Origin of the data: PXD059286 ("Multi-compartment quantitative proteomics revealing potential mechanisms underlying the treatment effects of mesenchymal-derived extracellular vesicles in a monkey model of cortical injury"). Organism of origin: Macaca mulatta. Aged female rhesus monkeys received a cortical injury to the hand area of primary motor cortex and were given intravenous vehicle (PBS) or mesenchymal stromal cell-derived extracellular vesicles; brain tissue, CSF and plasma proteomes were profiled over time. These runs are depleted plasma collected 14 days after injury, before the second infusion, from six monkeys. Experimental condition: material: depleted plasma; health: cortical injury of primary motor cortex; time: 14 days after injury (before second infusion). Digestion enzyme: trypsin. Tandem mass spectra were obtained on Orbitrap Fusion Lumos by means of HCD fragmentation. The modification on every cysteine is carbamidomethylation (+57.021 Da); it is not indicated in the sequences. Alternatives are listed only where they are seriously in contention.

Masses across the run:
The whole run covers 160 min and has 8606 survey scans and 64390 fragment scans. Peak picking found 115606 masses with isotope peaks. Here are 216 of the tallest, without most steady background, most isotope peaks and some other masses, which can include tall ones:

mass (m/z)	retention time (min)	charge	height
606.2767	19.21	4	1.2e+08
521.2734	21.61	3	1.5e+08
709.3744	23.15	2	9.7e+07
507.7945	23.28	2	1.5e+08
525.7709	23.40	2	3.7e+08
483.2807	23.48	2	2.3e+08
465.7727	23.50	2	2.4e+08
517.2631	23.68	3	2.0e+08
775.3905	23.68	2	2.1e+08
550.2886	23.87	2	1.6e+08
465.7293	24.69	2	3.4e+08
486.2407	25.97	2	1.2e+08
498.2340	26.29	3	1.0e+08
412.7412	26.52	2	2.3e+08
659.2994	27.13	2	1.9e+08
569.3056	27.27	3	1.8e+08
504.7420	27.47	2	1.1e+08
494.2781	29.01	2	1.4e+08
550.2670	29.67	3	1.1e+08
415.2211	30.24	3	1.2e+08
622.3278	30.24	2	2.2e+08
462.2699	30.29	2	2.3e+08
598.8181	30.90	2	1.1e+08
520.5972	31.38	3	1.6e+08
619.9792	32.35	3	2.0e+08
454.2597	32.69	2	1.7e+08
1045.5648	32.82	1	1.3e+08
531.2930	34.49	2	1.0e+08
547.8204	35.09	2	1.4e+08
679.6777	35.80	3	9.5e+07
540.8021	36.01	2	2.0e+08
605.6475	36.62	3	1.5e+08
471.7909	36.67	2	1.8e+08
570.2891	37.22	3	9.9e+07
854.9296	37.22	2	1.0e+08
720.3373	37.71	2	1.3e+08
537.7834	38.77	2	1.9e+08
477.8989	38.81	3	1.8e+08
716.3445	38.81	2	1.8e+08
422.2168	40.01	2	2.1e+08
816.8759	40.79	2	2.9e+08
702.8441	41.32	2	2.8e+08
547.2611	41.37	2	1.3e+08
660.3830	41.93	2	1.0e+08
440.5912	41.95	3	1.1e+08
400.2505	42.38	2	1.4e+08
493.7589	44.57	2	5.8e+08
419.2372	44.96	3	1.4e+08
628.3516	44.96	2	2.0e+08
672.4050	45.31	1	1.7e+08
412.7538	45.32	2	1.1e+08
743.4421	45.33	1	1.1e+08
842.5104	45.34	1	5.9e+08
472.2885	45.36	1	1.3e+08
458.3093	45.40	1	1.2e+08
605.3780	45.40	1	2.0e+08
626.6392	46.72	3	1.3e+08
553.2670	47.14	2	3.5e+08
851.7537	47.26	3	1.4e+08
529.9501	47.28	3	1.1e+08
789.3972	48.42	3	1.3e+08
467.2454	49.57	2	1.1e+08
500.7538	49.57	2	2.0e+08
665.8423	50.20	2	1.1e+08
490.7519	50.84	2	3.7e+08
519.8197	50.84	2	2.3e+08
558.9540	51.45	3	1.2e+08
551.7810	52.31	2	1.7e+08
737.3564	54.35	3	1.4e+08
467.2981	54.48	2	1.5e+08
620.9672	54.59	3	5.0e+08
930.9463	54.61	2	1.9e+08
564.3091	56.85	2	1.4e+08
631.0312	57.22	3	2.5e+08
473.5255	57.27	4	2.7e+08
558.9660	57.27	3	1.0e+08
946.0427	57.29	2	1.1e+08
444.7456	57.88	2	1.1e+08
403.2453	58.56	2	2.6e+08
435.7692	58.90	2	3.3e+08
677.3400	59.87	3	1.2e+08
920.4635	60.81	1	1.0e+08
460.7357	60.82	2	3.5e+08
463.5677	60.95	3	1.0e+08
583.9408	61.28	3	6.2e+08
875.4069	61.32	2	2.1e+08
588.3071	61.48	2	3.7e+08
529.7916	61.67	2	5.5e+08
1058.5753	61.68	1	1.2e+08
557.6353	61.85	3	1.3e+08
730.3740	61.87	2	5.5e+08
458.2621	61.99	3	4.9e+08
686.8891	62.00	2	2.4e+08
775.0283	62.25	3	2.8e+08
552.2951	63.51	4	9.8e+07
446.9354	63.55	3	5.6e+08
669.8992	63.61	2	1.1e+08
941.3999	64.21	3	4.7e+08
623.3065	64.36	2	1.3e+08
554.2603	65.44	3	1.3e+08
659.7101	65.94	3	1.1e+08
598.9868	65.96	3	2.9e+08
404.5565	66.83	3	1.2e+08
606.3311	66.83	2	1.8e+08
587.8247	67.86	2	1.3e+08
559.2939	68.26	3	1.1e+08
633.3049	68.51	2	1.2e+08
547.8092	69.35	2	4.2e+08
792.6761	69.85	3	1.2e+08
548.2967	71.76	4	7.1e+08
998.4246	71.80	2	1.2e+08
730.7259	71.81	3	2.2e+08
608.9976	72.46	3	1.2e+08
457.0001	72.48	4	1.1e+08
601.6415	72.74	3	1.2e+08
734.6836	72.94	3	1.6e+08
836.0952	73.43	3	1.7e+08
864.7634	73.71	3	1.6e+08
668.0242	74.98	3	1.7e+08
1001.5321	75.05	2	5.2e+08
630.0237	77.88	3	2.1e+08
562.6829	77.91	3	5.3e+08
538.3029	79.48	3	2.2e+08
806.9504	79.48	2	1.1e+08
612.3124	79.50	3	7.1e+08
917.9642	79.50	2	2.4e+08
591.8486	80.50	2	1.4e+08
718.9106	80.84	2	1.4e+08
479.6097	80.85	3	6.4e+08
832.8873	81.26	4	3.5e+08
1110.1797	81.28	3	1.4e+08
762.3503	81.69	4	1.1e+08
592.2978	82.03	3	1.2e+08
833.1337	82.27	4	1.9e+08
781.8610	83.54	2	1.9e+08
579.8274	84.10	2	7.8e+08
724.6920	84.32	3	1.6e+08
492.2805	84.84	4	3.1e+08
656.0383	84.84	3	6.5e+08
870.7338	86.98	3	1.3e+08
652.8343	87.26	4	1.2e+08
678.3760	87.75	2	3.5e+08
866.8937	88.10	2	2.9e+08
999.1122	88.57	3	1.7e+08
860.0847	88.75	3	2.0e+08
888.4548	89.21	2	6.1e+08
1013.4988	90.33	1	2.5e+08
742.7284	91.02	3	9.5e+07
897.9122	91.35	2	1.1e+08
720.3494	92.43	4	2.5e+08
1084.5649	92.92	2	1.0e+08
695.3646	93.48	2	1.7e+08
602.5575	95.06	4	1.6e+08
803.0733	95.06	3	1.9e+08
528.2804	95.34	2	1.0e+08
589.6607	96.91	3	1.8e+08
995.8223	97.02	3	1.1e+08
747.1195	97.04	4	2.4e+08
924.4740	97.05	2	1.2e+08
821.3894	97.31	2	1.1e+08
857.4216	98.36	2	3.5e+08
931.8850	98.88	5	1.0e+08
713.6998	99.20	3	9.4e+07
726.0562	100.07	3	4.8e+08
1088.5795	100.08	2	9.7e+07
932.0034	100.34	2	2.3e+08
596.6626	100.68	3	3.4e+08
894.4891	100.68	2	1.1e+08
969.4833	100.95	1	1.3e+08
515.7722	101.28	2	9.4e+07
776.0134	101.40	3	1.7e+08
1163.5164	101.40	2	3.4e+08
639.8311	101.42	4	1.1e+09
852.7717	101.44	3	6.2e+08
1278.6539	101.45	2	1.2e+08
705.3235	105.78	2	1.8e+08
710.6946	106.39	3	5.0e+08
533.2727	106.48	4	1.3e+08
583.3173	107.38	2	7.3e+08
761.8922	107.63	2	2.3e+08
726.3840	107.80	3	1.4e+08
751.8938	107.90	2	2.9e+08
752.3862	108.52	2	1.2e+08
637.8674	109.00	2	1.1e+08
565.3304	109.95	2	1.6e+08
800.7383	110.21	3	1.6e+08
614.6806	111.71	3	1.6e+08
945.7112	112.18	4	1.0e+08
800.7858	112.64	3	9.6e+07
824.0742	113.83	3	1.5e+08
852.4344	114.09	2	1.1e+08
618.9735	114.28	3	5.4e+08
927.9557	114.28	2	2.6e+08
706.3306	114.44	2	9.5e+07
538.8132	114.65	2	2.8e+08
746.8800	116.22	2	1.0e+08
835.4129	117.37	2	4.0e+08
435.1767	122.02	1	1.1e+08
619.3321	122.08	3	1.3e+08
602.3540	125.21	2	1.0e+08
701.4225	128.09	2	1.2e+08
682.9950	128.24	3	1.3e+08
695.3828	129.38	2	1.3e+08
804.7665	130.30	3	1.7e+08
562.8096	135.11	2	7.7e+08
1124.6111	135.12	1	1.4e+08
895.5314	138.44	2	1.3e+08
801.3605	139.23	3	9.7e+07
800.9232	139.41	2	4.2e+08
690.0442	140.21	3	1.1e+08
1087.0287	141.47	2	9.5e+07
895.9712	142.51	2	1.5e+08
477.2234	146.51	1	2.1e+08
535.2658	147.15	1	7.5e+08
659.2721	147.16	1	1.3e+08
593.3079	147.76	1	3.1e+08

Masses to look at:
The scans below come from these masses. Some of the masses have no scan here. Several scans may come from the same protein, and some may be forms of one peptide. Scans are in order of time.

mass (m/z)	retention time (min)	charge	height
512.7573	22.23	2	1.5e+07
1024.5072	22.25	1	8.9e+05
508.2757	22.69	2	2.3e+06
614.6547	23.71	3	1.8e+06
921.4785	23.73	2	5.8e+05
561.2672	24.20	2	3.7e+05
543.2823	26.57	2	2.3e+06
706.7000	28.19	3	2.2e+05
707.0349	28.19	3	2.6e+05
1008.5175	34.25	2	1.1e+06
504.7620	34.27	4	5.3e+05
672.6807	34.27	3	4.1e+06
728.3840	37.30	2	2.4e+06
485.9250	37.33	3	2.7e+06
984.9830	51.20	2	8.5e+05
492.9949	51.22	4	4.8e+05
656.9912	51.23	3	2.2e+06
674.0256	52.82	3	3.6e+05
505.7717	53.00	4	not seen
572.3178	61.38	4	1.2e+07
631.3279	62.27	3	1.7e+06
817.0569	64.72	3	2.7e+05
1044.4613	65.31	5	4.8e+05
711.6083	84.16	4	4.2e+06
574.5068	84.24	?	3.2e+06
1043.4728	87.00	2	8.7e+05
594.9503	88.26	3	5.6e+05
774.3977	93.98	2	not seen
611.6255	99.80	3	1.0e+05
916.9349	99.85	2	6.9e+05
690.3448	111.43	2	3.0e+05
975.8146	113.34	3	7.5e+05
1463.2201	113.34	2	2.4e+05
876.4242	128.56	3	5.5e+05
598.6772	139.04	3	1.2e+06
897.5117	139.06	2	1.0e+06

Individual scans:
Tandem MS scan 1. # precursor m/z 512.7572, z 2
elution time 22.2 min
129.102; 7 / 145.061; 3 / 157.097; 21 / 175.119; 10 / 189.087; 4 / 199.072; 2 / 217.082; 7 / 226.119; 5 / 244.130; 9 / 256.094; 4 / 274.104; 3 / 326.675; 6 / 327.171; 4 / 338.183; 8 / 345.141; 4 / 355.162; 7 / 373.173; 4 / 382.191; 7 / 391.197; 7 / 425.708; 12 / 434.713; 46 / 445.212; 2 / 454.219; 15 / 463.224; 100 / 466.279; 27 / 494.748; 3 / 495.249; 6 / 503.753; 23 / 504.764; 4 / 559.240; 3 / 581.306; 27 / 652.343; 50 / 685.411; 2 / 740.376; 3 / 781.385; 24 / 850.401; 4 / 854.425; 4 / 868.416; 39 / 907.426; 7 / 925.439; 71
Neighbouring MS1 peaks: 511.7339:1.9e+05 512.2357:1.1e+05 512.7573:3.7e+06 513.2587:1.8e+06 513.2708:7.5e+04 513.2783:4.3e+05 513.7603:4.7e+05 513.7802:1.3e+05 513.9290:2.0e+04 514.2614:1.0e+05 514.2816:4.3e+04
Candidates:
1) VGSEADKYR 0.99
From: Fibrinogen gamma chain (FGG, F6UZ20)
Matched peaks: y8++ at 463.224 | y8 at 925.439 | y5 at 652.343 | y7++ at 434.713 | y7 at 868.416 | y3 at 466.279 | y4 at 581.306 | y6 at 781.385 | precursor-H2O++ at 503.753 | b2 at 157.097 | y8-H2O++ at 454.219 | y1 at 175.119 | b3 at 244.130 | y2 at 338.183 | a2 at 129.102 | int(SE) at 217.082 | y6++ at 391.197 | y6-H2O++ at 382.191 | b4-H2O at 355.162 | y8-H2O at 907.426 | y5++ at 326.675 | b3-H2O at 226.119 | b8 at 850.401 | int(GSE-H2O) at 256.094 | int(SE-CO) at 189.087 | int(GSEA) at 345.141 | b4 at 373.173 | int(GSE) at 274.104 | b6 at 559.240 | int(GS) at 145.061 | int(SE-H2O) at 199.072

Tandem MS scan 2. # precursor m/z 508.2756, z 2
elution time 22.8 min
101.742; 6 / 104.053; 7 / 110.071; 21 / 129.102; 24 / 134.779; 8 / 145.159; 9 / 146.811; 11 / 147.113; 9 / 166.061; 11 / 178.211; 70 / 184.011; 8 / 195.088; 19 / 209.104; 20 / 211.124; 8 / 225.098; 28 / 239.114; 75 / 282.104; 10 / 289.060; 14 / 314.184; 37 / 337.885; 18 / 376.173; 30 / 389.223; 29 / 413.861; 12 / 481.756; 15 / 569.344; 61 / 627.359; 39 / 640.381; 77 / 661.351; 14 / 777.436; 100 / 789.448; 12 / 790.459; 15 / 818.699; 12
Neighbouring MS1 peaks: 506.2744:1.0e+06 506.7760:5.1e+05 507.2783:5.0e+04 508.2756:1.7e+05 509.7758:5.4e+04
Candidates:
1) THHAPLSPR 0.90
From: Coagulation factor V (EGK_01948, G7MFA4)
Matched peaks: y7 at 777.436 | y6 at 640.381 | b2 at 239.114 | y5 at 569.344 | b3 at 376.173 | y7++ at 389.223 | imm. H at 110.071 | int(HA) at 209.104

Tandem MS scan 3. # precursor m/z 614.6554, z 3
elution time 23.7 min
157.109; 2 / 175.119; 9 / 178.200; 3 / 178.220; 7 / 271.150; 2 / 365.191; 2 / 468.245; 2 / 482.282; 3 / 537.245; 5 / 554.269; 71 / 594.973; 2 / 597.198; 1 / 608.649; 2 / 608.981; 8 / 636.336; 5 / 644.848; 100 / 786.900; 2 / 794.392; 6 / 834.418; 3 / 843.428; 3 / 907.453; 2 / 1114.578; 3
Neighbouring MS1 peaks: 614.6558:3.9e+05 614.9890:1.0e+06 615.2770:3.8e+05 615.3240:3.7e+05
Candidates:
1) RNPADPQRIPSNPSHR 0.90
From: EGF-containing fibulin-like extracellular matrix protein 1 (EGK_05341, A0A8J8Y7K4)
Matched peaks: y11++ at 644.848 | b5 at 554.269 | y1 at 175.119 | precursor-NH3+++ at 608.981 | y7 at 794.392 | y11-NH3++ at 636.336 | b5-NH3 at 537.245 | y15++ at 843.428 | b15++ at 834.418 | precursor-H2O+++ at 608.649 | b8++ at 468.245 | b2 at 271.150 | y1-H2O at 157.109

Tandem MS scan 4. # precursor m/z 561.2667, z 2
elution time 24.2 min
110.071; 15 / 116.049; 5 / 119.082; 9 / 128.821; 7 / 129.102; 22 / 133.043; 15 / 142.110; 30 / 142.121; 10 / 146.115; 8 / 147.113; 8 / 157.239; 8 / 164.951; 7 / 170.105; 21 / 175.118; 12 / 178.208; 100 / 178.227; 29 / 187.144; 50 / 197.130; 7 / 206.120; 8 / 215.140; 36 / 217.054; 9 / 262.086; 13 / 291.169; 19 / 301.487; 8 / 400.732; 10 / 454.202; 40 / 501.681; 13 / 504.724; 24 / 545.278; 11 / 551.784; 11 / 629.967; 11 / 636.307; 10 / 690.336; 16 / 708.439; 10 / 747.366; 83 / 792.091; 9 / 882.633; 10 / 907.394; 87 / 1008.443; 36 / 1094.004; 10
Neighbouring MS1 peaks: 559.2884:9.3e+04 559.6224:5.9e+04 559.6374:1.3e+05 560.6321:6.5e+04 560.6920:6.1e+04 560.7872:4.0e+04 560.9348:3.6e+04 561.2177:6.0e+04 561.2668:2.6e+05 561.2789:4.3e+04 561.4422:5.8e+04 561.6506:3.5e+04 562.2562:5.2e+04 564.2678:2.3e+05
Candidates:
1) ITCGGDNIGSK 0.98
From: Anti-quaternary epitope monoclonal antibody light chain (F1D888)
Matched peaks: y9 at 907.394 | y8 at 747.366 | a2 at 187.144 | y9++ at 454.202 | b2 at 215.140 | y10 at 1008.443 | y10++ at 504.724 | y1-H2O at 129.102 | y3 at 291.169 | y7 at 690.336 | imm. C(cam) at 133.043 | int(TC) at 262.086 | y1 at 147.113 | b2-H2O at 197.130

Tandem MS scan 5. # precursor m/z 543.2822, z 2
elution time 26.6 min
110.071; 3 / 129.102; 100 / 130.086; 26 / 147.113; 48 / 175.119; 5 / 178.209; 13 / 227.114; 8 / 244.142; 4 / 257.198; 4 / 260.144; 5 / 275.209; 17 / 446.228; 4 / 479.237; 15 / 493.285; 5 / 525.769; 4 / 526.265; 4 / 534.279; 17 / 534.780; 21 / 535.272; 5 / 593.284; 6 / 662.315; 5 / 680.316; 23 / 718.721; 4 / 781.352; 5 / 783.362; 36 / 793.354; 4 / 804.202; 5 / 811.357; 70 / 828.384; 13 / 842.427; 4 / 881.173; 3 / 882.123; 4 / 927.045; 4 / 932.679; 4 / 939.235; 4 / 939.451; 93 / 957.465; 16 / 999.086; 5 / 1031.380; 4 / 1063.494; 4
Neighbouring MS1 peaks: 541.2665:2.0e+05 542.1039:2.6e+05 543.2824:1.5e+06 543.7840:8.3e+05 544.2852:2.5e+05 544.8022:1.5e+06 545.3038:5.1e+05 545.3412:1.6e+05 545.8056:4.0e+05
Candidates:
1) SRWYSMKK 0.99
From: Fibrinogen gamma chain (FGG, F6UZ20)
Matched peaks: y1-H2O at 129.102 | b7 at 939.451 | b6 at 811.357 | y1 at 147.113 | a6 at 783.362 | y1-NH3 at 130.086 | b5 at 680.316 | precursor-H2O++ isotope at 534.780 | precursor-H2O++ at 534.279 | y2 at 275.209 | b2-NH3 at 227.114 | b4 at 593.284 | y4 at 493.285 | int(MK) at 260.144 | b2 at 244.142 | y6 at 842.427 | b6-H2O at 793.354 | y2-H2O at 257.198

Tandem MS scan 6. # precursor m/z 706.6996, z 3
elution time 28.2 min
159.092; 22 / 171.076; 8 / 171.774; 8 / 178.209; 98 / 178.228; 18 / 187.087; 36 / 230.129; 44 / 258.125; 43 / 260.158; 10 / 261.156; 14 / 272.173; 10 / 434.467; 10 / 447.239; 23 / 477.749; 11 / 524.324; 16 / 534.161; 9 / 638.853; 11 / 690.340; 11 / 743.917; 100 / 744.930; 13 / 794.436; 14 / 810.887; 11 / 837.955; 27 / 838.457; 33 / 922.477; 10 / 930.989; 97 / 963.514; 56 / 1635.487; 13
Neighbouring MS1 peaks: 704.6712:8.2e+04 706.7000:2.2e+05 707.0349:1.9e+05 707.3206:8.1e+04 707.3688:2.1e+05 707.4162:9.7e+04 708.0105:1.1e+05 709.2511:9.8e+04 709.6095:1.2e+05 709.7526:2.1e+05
Candidates:
1) AWGESTPLANKPGKQSGHPR 0.90
From: Coagulation factor V (EGK_01948, G7MFA4)
Matched peaks: y14++ at 743.917 | y18++ at 930.989 | y9 at 963.514 | a2 at 230.129 | b2 at 258.125 | y16++ isotope at 838.457 | y16++ at 837.955 | imm. W at 159.092 | y15++ at 794.436 | y12++ at 638.853 | y18-NH3++ at 922.477 | y2 at 272.173

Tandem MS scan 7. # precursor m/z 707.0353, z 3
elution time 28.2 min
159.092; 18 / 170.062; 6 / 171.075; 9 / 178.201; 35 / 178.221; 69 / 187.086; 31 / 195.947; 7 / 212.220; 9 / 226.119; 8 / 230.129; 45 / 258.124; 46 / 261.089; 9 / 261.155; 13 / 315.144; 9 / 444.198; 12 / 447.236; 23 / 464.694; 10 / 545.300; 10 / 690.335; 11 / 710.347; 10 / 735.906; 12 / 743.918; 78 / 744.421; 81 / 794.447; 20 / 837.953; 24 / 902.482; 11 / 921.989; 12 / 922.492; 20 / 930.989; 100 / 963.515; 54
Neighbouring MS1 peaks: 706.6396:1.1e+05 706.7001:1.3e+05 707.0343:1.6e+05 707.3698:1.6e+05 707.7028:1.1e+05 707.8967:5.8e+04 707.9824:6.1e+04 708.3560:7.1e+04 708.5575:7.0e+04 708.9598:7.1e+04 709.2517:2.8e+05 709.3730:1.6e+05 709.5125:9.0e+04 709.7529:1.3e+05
Candidates:
1) AWGESTPLANKPGKQSGHPR isolated at M+1 0.90
From: Coagulation factor V (EGK_01948, G7MFA4)
Matched peaks: y18++ at 930.989 | y14++ isotope at 744.421 | y14++ at 743.918 | y9 at 963.515 | b2 at 258.124 | a2 at 230.129 | y16++ at 837.953 | y18-H2O++ isotope at 922.492 | y15++ at 794.447 | imm. W at 159.092 | y18-H2O++ at 921.989 | y17++ at 902.482 | b3 at 315.144

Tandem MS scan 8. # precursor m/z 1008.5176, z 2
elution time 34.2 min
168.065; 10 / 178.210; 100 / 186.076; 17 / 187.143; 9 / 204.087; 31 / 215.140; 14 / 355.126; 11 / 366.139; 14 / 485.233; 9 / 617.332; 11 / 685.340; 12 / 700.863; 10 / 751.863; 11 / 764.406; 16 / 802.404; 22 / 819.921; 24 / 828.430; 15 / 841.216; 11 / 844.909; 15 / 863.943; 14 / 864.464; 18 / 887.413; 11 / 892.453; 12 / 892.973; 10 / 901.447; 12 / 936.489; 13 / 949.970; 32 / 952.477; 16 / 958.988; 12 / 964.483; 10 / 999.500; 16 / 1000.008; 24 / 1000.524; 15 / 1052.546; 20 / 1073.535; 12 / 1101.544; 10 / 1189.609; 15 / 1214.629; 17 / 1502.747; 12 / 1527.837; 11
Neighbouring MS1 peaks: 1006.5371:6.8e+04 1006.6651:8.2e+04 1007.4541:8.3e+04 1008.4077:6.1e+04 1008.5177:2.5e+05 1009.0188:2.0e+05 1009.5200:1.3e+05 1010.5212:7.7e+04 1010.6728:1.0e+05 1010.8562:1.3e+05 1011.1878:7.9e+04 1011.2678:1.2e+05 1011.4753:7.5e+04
Candidates:
1) LTIGEGQQHHLGGAKQAGDV 0.99
From: Fibrinogen gamma chain (FGG, F6UZ20)
Matched peaks: b19++ at 949.970 | precursor-NH3++ at 1000.008 | b16-NH3++ at 819.921 | y9 at 802.404 | y11 at 1052.546 | b11 at 1214.629 | precursor-H2O++ at 999.500 | b15++ at 764.406 | y12 at 1189.609 | b16++ at 828.430 | y17++ at 844.909 | b2 at 215.140 | b17++ at 863.943 | a9 at 936.489 | y18++ at 901.447 | y15 at 1502.747 | b18++ at 892.453 | y6 at 617.332 | y15++ at 751.863 | b9 at 964.483 | b10 at 1101.544 | a2 at 187.143

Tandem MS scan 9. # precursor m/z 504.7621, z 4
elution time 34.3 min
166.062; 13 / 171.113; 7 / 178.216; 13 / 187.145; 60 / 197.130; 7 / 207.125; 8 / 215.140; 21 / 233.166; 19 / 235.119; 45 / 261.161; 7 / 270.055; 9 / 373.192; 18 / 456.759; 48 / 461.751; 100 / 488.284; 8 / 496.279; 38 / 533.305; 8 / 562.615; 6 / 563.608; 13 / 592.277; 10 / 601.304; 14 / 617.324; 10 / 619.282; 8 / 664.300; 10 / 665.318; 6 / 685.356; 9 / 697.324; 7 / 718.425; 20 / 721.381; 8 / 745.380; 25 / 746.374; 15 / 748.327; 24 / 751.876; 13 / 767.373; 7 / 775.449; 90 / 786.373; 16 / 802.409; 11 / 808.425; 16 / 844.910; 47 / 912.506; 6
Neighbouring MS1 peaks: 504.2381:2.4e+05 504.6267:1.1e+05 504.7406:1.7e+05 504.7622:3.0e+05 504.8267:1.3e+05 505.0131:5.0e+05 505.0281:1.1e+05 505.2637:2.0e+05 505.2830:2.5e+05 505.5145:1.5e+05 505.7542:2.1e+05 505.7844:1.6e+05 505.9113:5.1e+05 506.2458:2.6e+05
Same neutral mass as scan 8, at another charge and at about the same time. Shared peaks include that scan's b2, y6, y9, y15++ and y17++.
Candidates:
1) LTIGEGQQHHLGGAKQAGDV 0.90
From: Fibrinogen gamma chain (FGG, F6UZ20)
Matched peaks: a2 at 187.145 | y17++ at 844.910 | b5-H2O at 496.279 | y8 at 745.380 | b2 at 215.140 | y8++ at 373.192 | y18+++ at 601.304 | y15++ at 751.876 | y17+++ at 563.608 | y9 at 802.409 | y6 at 617.324 | b2-H2O at 197.130

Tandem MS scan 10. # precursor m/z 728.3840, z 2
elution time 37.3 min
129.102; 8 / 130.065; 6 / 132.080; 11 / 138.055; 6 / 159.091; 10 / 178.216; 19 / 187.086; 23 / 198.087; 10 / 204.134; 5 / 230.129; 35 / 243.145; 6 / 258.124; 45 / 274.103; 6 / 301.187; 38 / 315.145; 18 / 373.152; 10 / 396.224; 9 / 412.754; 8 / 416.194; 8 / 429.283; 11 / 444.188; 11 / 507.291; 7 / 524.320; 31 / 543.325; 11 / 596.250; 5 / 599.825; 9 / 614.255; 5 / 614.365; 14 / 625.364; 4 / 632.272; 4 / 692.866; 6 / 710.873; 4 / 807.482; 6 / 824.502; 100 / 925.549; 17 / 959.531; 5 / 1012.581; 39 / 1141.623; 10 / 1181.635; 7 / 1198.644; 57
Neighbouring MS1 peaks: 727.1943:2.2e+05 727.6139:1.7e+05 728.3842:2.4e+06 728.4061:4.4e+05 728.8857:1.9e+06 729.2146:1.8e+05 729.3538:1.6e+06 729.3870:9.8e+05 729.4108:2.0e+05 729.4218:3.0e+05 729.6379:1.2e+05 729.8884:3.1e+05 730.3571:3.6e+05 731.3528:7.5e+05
Relative to scan 6, this peptide measures about 662.32 Da lighter. Recurring here: that scan's b2. Moved by the same mass, divided by the ion's charge: scan 6's y9 to 301.187 (y3 here), y14++ to 412.754 (y8++ here), y18++ to 599.825 (y12++ here).
Candidates:
1) AWGESTPLANKPGK 0.99
From: Coagulation factor V (EGK_01948, G7MFA4)
Matched peaks: y8 at 824.502 | y12 at 1198.644 | b2 at 258.124 | y10 at 1012.581 | y3 at 301.187 | a2 at 230.129 | int(PLANK) at 524.320 | b3 at 315.145 | y9 at 925.549 | y6 at 614.365 | b4 at 444.188 | y5 at 543.325 | y4 at 429.283 | int(WGE) at 373.152 | y11 at 1141.623 | imm. W at 159.091 | y12++ at 599.825 | int(PLAN) at 396.224 | a4 at 416.194 | y8++ at 412.754 | y1-H2O at 129.102 | y8-NH3 at 807.482 | y13++ at 692.866 | int(NK) at 243.145 | int(GES) at 274.103 | b6-H2O at 614.255 | y2 at 204.134 | b6 at 632.272

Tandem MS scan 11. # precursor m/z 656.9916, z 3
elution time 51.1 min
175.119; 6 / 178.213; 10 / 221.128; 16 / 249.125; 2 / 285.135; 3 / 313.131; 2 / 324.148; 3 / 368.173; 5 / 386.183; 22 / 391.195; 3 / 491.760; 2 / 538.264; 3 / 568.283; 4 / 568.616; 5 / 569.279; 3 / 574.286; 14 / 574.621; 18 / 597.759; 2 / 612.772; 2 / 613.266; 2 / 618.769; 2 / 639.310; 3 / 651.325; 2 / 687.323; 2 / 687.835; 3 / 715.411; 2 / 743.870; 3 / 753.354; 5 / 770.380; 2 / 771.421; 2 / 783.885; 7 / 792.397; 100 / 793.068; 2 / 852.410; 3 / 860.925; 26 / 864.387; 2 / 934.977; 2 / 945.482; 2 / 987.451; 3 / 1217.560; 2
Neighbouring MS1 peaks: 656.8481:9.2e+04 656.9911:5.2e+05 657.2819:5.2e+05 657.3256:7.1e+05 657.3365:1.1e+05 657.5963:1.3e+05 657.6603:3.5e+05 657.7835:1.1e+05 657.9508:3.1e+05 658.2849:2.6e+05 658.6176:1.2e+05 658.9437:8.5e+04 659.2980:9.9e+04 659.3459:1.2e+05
Candidates:
1) TFHPLRTEAYNTFSER 0.99
From: Coagulation factor V (EGK_01948, G7MFA4)
Matched peaks: y13++ at 792.397 | y14++ at 860.925 | b3 at 386.183 | y14+++ isotope at 574.621 | a2 at 221.128 | y14+++ at 574.286 | y13-NH3++ at 783.885 | y1 at 175.119 | y6 at 753.354 | b3-H2O at 368.173 | y4 at 538.264 | y5 at 639.310 | y8 at 987.451 | y12++ at 743.870 | y14-NH3++ at 852.410 | int(FH) at 285.135 | y3 at 391.195 | b2 at 249.125 | y11++ at 687.323 | b8++ at 491.760

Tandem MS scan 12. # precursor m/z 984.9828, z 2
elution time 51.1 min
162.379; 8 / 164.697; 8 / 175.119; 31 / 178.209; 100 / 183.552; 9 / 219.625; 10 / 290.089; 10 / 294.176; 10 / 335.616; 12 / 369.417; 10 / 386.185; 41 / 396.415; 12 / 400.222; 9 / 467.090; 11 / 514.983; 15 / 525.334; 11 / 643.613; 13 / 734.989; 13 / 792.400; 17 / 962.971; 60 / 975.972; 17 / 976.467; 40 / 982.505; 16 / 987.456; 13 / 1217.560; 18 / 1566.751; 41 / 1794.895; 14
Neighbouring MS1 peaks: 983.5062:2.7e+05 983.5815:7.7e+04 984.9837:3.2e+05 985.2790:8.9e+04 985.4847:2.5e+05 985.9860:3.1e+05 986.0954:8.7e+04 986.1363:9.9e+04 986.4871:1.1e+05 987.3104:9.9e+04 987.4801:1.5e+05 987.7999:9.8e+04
Same neutral mass as scan 11, at another charge and at about the same time. Recurring here: that scan's b3, y1, y8 and y13++.
Candidates:
1) TFHPLRTEAYNTFSER 0.90
From: Coagulation factor V (EGK_01948, G7MFA4)
Matched peaks: y13-NH3 at 1566.751 | b3 at 386.185 | precursor-NH3++ at 976.467 | y1 at 175.119 | y10 at 1217.560 | precursor-H2O++ at 975.972 | y13++ at 792.400 | b8 at 982.505 | y8 at 987.456

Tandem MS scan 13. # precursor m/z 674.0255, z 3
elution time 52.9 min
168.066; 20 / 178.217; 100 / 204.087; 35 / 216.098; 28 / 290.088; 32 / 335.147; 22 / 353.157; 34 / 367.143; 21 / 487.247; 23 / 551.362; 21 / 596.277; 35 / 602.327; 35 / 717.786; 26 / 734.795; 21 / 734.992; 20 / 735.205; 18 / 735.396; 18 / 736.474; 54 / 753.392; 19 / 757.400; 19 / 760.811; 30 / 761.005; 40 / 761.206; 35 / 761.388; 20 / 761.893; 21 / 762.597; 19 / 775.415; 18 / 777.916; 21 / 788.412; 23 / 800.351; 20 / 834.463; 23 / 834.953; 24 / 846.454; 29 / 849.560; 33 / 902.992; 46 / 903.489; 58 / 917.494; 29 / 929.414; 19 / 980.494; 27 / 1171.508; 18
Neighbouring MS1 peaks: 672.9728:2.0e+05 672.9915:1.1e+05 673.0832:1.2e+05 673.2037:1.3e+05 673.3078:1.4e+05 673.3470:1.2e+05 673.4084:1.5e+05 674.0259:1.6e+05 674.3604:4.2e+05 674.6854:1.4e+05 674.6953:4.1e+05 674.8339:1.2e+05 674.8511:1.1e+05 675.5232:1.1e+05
Candidates:
1) SQHLDNFSNQIGKLYKK 0.90
From: Coagulation factor V (EGK_01948, G7MFA4)
Matched peaks: y15++ isotope at 903.489 | y6 at 736.474 | y15++ at 902.992 | y15+++ at 602.327 | b3 at 353.157 | y7 at 849.560 | b2 at 216.098 | y14++ at 834.463 | b3-H2O at 335.147 | y13++ at 777.916 | y4 at 551.362 | b8 at 929.414 | b10 at 1171.508

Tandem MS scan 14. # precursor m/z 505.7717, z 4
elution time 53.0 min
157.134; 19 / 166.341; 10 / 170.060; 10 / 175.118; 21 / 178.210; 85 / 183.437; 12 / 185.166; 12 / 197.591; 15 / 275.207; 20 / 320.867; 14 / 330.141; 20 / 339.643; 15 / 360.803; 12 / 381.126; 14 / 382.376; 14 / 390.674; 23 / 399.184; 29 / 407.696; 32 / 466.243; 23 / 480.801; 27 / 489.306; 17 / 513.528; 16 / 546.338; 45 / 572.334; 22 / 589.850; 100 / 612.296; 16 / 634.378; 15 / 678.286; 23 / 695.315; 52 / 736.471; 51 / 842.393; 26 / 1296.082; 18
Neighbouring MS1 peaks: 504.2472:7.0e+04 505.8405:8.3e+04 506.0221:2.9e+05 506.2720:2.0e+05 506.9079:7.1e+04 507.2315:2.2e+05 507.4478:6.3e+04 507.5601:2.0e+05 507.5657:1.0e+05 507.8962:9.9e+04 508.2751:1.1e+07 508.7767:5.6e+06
Candidates:
1) SQHLDNFSNQIGKLYKK 0.90
From: Coagulation factor V (EGK_01948, G7MFA4)
Matched peaks: y10++ at 589.850 | b6 at 695.315 | y6 at 736.471 | y9++ at 546.338 | y8-NH3++ at 480.801 | b7 at 842.393 | b6-NH3 at 678.286 | b4 at 466.243 | y2 at 275.207 | int(SNQ) at 330.141 | y8++ at 489.306 | b6-NH3++ at 339.643

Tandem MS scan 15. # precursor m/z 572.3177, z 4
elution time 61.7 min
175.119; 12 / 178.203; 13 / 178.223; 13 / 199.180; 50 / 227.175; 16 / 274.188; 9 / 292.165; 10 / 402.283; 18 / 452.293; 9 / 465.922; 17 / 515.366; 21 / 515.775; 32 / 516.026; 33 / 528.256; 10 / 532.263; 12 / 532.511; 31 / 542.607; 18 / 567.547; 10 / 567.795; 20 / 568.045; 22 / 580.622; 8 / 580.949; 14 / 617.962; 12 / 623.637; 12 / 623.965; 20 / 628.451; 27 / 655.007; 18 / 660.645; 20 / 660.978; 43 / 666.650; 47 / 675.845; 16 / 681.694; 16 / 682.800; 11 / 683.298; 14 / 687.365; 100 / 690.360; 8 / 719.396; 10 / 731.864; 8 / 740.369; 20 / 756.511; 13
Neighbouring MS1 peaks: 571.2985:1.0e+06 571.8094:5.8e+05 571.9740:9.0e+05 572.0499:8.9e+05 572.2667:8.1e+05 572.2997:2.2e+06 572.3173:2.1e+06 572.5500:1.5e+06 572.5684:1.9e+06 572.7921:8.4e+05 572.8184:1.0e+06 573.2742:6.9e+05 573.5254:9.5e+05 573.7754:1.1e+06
Candidates:
1) IIPFNRLTIGEGQQHHLGGAK 0.60
From: Fibrinogen gamma chain (FGG, F6UZ20), if the peptide is right
Matched peaks: y19+++ at 687.365 | a2 at 199.180 | y19++++ isotope at 516.026 | y19++++ at 515.775 | y18+++ at 655.007 | b2 at 227.175 | y7 at 719.396

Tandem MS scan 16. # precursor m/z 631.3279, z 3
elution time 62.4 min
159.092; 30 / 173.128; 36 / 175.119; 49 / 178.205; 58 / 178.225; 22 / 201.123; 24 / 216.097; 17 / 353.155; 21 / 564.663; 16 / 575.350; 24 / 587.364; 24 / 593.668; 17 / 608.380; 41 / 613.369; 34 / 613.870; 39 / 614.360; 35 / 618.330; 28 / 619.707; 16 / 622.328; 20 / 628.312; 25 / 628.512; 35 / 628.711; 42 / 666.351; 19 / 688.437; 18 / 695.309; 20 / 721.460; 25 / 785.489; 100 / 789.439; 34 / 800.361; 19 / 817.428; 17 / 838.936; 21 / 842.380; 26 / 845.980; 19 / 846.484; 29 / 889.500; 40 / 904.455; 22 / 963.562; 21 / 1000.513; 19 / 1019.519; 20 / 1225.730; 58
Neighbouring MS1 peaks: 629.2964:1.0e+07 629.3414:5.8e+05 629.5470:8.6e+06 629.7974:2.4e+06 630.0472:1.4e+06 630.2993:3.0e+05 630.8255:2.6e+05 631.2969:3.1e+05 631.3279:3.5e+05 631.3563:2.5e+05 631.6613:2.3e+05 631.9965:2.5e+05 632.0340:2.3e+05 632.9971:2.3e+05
Relative to scan 13, the neutral mass is about 128.09 Da lighter. The peaks in common include that scan's b2 and b3. Moved by the same mass, divided by the ion's charge: that scan's y6 to 608.380 (y5 here), y7 to 721.460 (y6 here), y15++ to 838.936 (y14++ here).
Candidates:
1) SQHLDNFSNQIGKLYK 0.90
From: Coagulation factor V (EGK_01948, G7MFA4)
Matched peaks: y5 at 608.380 | b7 at 842.380 | y6 at 721.460 | y8 at 963.562 | y14++ at 838.936 | b3 at 353.155 | b6 at 695.309 | b2 at 216.097

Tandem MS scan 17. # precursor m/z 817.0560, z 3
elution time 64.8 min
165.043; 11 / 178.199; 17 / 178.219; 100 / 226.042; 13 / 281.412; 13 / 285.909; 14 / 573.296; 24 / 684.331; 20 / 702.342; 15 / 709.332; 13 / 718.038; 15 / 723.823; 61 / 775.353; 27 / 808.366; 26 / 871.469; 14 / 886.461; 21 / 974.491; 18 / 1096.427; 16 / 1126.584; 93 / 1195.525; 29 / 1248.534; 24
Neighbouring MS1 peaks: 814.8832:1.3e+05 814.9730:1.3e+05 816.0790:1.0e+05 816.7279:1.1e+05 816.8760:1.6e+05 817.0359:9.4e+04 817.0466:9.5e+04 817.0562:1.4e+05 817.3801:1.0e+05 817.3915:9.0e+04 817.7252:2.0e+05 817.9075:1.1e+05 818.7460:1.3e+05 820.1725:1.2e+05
Candidates:
1) DGDGALHAACQVQPSATLDAAQPR 0.60
From: Superoxide dismutase [Cu-Zn] (SOD3, F7H9D9), if the peptide is right
Matched peaks: y11 at 1126.584 | b12 at 1195.525 | b9 at 808.366 | y8 at 871.469

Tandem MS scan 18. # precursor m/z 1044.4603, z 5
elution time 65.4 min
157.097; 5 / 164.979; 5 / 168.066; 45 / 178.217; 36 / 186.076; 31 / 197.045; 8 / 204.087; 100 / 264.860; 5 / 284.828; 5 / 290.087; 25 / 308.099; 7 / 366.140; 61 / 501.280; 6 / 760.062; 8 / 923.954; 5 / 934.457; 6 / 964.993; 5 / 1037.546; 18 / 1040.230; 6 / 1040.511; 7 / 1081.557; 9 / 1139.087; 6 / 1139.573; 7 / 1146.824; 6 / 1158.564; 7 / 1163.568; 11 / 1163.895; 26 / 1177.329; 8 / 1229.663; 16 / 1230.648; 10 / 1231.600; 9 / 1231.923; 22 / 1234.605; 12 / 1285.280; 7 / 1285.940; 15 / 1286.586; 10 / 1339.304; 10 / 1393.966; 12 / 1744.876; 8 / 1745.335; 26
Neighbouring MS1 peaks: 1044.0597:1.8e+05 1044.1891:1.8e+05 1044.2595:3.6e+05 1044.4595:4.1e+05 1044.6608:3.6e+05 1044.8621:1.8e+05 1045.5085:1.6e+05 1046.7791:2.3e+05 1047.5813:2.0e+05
Candidates: none found

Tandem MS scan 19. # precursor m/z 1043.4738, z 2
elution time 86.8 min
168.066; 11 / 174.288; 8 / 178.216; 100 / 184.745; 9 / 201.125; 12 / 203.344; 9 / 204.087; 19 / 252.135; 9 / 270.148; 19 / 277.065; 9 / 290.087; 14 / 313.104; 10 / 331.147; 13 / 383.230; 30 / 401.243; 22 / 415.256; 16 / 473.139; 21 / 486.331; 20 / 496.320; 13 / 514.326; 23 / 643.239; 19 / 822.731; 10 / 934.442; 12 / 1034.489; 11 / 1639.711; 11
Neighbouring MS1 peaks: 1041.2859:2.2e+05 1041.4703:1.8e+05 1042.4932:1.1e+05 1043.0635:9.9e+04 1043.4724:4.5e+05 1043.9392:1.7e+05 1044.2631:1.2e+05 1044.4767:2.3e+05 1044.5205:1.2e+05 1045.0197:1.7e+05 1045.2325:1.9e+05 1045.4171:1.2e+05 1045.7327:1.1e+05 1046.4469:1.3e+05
Candidates: no reliable match

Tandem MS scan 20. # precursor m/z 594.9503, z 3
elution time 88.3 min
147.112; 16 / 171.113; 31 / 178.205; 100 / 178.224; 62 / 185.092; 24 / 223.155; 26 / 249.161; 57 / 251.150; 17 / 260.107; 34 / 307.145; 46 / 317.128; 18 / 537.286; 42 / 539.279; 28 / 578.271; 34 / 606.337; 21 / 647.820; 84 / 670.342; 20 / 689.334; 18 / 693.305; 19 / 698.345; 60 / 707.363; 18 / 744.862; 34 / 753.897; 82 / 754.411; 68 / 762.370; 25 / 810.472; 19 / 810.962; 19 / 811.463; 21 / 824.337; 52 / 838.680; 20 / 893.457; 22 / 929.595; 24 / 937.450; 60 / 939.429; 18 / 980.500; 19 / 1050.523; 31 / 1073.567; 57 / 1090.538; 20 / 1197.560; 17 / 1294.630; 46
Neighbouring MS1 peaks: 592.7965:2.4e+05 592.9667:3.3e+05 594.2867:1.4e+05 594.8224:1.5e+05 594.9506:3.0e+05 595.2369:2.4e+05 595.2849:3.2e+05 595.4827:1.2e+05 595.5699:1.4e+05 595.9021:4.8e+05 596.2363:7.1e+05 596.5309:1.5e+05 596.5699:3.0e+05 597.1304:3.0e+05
Candidates:
1) AGMQTPFLIMDRDCK 0.99
From: Coagulation factor V (EGK_01948, G7MFA4)
Matched peaks: y10++ at 647.820 | y11++ at 698.345 | y6 at 824.337 | y2 at 307.145 | y10 at 1294.630 | y4 at 578.271 | b3 at 260.107 | y8 at 1050.523 | y12++ at 762.370 | b10 at 1090.538 | y5 at 693.305 | int(GMQ) at 317.128 | y11-H2O++ at 689.334 | y9 at 1197.560 | y1 at 147.112

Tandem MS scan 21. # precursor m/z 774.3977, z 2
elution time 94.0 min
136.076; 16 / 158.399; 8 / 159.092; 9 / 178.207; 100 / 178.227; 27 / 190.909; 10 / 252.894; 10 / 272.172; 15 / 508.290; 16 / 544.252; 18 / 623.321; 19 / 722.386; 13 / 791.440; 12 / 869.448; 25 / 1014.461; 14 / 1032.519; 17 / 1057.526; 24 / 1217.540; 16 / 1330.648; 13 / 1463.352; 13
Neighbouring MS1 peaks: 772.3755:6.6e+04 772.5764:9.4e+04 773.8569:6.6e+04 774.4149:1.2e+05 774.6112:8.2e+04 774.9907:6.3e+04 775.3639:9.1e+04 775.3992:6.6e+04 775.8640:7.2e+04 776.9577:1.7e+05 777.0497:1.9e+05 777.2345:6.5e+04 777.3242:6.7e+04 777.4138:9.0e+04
Candidates: no peptide assigned

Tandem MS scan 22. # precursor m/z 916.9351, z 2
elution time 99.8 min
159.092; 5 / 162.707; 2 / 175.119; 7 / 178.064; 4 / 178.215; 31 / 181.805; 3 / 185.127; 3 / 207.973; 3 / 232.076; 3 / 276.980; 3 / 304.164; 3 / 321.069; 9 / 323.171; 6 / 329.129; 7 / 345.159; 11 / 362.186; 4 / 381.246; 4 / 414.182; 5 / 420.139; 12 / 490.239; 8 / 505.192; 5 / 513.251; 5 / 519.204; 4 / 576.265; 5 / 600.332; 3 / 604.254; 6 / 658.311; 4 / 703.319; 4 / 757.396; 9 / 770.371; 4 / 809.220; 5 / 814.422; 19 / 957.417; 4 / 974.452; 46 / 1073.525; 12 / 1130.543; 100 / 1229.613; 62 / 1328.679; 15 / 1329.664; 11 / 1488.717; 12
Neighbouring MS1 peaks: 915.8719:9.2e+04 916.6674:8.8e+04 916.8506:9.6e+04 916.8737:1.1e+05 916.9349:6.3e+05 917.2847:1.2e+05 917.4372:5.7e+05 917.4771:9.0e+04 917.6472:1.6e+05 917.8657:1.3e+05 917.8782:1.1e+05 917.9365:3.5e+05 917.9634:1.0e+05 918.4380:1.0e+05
Candidates:
1) LACCVVGVCGPGLWER 0.99
From: Superoxide dismutase [Cu-Zn] (SOD3, F7H9D9)
Matched peaks: y10 at 1130.543 | y11 at 1229.613 | y8 at 974.452 | y7 at 814.422 | y12 at 1328.679 | y9 at 1073.525 | int(CCV) at 420.139 | y13 at 1488.717 | b3 at 345.159 | y6 at 757.396 | int(CC) at 321.069 | y3 at 490.239 | y1 at 175.119 | b5 at 604.254 | int(VCGP) at 414.182 | a5 at 576.265 | b4 at 505.192 | imm. W at 159.092 | int(CCVV) at 519.204 | y8-NH3 at 957.417 | b6 at 703.319 | int(AC) at 232.076 | y2 at 304.164 | b2 at 185.127

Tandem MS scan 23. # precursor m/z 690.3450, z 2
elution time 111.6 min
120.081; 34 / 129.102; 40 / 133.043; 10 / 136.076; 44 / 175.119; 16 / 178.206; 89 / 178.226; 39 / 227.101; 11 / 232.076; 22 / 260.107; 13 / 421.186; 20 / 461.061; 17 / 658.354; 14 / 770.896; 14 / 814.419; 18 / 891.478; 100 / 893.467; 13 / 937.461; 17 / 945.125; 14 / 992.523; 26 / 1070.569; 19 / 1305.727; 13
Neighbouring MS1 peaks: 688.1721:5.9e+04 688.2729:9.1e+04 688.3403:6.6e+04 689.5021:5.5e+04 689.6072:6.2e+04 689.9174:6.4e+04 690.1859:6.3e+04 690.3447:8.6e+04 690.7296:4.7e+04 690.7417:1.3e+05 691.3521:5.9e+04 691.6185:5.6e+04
Against scan 20, the neutral mass is about 403.15 Da lighter. The peaks in common include that scan's b3. Moved by the same mass: scan 20's y4 to 175.119 (y1 here), y6 to 421.186 (y3 here), y10 to 891.478 (y7 here).
Candidates:
1) AGMQTPFLIMDR 0.90
From: Coagulation factor V (EGK_01948, G7MFA4)
Matched peaks: y7 at 891.478 | imm. F at 120.081 | y8 at 992.523 | y3 at 421.186 | y1 at 175.119 | b3 at 260.107

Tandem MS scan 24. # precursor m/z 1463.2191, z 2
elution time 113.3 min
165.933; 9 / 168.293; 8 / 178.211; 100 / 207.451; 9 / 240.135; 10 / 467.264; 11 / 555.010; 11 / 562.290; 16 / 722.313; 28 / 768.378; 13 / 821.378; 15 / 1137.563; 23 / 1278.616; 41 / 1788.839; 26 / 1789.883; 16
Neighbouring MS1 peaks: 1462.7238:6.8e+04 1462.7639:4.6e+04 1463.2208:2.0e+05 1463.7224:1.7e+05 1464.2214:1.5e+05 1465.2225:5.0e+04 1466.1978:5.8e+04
Candidates:
1) [Acetyl]-AQKPPACTLQPECVQQLLVCSQEAK 0.85
From: Cytidine deaminase (CDA, A0A5F8AKG9)
Matched peaks: y22++ at 1278.616 | y6 at 722.313 | y15 at 1788.839 | b10 at 1137.563 | y5 at 562.290 | y7 at 821.378 | b4 at 467.264

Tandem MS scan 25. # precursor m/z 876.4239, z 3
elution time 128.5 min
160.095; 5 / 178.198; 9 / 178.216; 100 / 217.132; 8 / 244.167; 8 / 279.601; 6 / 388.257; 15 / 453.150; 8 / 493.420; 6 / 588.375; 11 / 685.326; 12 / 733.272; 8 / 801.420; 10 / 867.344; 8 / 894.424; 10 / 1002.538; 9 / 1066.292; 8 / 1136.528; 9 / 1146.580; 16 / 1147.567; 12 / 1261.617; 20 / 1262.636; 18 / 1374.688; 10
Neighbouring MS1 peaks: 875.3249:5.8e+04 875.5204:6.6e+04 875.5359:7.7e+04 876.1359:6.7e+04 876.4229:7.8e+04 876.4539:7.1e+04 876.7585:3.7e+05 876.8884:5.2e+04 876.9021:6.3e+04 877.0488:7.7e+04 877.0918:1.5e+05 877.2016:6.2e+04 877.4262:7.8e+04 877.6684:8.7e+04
Candidates:
1) ANQQFLVYCEIDGSGNGWTVLQK 0.90
From: Fibrinogen gamma chain (FGG, F6UZ20)
Matched peaks: y12 at 1261.617 | y11 at 1146.580 | y3 at 388.257 | b6-NH3 at 685.326 | y5 at 588.375 | y13 at 1374.688 | b7 at 801.420 | y9 at 1002.538 | y4++ at 244.167

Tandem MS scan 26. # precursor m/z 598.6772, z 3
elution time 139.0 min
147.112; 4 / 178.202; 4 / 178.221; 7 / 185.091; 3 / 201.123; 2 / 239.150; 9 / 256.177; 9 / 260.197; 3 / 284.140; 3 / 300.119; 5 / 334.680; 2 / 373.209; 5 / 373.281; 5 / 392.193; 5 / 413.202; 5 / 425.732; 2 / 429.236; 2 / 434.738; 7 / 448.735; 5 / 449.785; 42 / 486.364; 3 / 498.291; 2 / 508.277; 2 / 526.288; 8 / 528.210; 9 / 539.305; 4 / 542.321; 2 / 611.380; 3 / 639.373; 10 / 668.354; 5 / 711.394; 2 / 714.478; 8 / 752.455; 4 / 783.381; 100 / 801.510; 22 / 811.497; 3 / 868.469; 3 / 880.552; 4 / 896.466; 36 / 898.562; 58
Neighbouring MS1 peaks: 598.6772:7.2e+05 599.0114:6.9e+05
Candidates:
1) VRPWEDLPSDLLLLK 0.99
From: Coagulation factor V (EGK_01948, G7MFA4)
Matched peaks: b6 at 783.381 | y8 at 898.562 | y8++ at 449.785 | b7 at 896.466 | y7 at 801.510 | int(PSDLLL) at 639.373 | int(PWED) at 528.210 | b2 at 256.177 | b2-NH3 at 239.150 | y6 at 714.478 | int(PSDLL) at 526.288 | b5 at 668.354 | b7++ at 448.735 | int(DLPS) at 413.202 | b6++ at 392.193 | int(PSD) at 300.119 | y3 at 373.281 | b4 at 539.305 | y8-H2O at 880.552 | y1 at 147.112 | y4 at 486.364 | y2 at 260.197 | a7 at 868.469 | int(PW) at 284.140 | int(PS) at 185.091 | b5++ at 334.680 | int(SDLL) at 429.236

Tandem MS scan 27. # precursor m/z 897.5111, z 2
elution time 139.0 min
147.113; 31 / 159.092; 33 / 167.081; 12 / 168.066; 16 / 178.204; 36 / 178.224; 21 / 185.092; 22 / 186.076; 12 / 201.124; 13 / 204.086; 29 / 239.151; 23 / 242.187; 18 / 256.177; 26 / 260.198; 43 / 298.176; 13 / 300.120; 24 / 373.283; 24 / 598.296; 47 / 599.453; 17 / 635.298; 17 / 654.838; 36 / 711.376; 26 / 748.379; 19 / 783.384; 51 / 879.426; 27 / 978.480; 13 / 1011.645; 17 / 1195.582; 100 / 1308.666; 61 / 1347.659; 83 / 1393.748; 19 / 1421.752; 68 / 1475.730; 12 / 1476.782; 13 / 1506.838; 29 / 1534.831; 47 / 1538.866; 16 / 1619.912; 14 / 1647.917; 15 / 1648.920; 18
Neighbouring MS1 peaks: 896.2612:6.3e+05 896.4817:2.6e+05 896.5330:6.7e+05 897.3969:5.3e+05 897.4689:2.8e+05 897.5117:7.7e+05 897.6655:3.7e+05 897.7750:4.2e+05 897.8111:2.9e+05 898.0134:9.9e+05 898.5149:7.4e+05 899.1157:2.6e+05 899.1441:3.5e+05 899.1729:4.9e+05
The same neutral mass as scan 26, at another charge and at about the same time. Shared peaks include scan 26's b2, b6, y1, y2 and y3.
Candidates:
1) VRPWEDLPSDLLLLK 0.99
From: Coagulation factor V (EGK_01948, G7MFA4)
Matched peaks: b10 at 1195.582 | b12 at 1421.752 | b11 at 1308.666 | b6 at 783.384 | b13 at 1534.831 | b10++ at 598.296 | y2 at 260.198 | b11++ at 654.838 | imm. W at 159.092 | y1 at 147.113 | a13 at 1506.838 | b12++ at 711.376 | b2 at 256.177 | y3 at 373.283 | int(PSD) at 300.120 | b2-NH3 at 239.151 | int(PS) at 185.092 | a12 at 1393.748 | b14 isotope at 1648.920 | y2-H2O at 242.187 | y9 at 1011.645 | y5 at 599.453 | y13 at 1538.866 | b14 at 1647.917 | int(LPS) at 298.176 | int(PS-H2O) at 167.081

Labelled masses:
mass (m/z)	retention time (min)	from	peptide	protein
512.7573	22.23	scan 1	VGSEADKYR	FGG
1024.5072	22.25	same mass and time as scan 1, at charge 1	VGSEADKYR	FGG
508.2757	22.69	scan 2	THHAPLSPR	Coagulation factor V (G7MFA4)
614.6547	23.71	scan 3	RNPADPQRIPSNPSHR	EGF-containing fibulin-like extracellular matrix protein 1 (A0A8J8Y7K4)
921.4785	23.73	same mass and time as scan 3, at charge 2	RNPADPQRIPSNPSHR	EGF-containing fibulin-like extracellular matrix protein 1 (A0A8J8Y7K4)
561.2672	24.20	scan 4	ITCGGDNIGSK	Anti-quaternary epitope monoclonal antibody light chain (F1D888)
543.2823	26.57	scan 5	SRWYSMKK	FGG
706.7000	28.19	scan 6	AWGESTPLANKPGKQSGHPR	Coagulation factor V (G7MFA4)
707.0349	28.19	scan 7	AWGESTPLANKPGKQSGHPR isolated at M+1	Coagulation factor V (G7MFA4)
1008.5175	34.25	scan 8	LTIGEGQQHHLGGAKQAGDV	FGG
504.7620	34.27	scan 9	LTIGEGQQHHLGGAKQAGDV	FGG
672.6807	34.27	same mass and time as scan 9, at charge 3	LTIGEGQQHHLGGAKQAGDV	FGG
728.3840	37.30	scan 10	AWGESTPLANKPGK	Coagulation factor V (G7MFA4)
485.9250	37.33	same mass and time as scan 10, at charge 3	AWGESTPLANKPGK	Coagulation factor V (G7MFA4)
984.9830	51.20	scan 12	TFHPLRTEAYNTFSER	Coagulation factor V (G7MFA4)
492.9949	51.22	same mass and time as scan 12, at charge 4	TFHPLRTEAYNTFSER	Coagulation factor V (G7MFA4)
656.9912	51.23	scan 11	TFHPLRTEAYNTFSER	Coagulation factor V (G7MFA4)
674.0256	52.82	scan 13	SQHLDNFSNQIGKLYKK	Coagulation factor V (G7MFA4)
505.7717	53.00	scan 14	SQHLDNFSNQIGKLYKK	Coagulation factor V (G7MFA4)
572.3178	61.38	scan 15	IIPFNRLTIGEGQQHHLGGAK (uncertain)	FGG, if the peptide is right
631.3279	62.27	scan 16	SQHLDNFSNQIGKLYK	Coagulation factor V (G7MFA4)
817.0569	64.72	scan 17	DGDGALHAACQVQPSATLDAAQPR (uncertain)	SOD3, if the peptide is right
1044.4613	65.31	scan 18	no label	-
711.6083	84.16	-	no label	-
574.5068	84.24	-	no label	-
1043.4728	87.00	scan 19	no label	-
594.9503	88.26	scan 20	AGMQTPFLIMDRDCK	Coagulation factor V (G7MFA4)
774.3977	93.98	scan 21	no label	-
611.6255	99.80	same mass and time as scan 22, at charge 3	LACCVVGVCGPGLWER	SOD3
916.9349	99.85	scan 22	LACCVVGVCGPGLWER	SOD3
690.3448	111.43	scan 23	AGMQTPFLIMDR	Coagulation factor V (G7MFA4)
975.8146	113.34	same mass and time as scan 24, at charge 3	[Acetyl]-AQKPPACTLQPECVQQLLVCSQEAK	CDA
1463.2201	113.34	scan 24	[Acetyl]-AQKPPACTLQPECVQQLLVCSQEAK	CDA
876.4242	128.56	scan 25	ANQQFLVYCEIDGSGNGWTVLQK	FGG
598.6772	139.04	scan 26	VRPWEDLPSDLLLLK	Coagulation factor V (G7MFA4)
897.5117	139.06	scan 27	VRPWEDLPSDLLLLK	Coagulation factor V (G7MFA4)

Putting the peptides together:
- Scans 1, 5, 8, 9 and 25: 4 peptides of Fibrinogen gamma chain (FGG, F6UZ20). These scans cover residues 200-222, 293-301, 400-407 and 418-437 of its 437 residues. Scan 15 may belong here too.
- Scans 2, 6, 7, 10, 11, 12, 13, 14, 16, 20, 23, 26 and 27: 9 peptides of Coagulation factor V (EGK_01948, G7MFA4). These scans cover residues 377-393, 909-923, 969-988, 1026-1050 and 1865-1879 of its 2195 residues.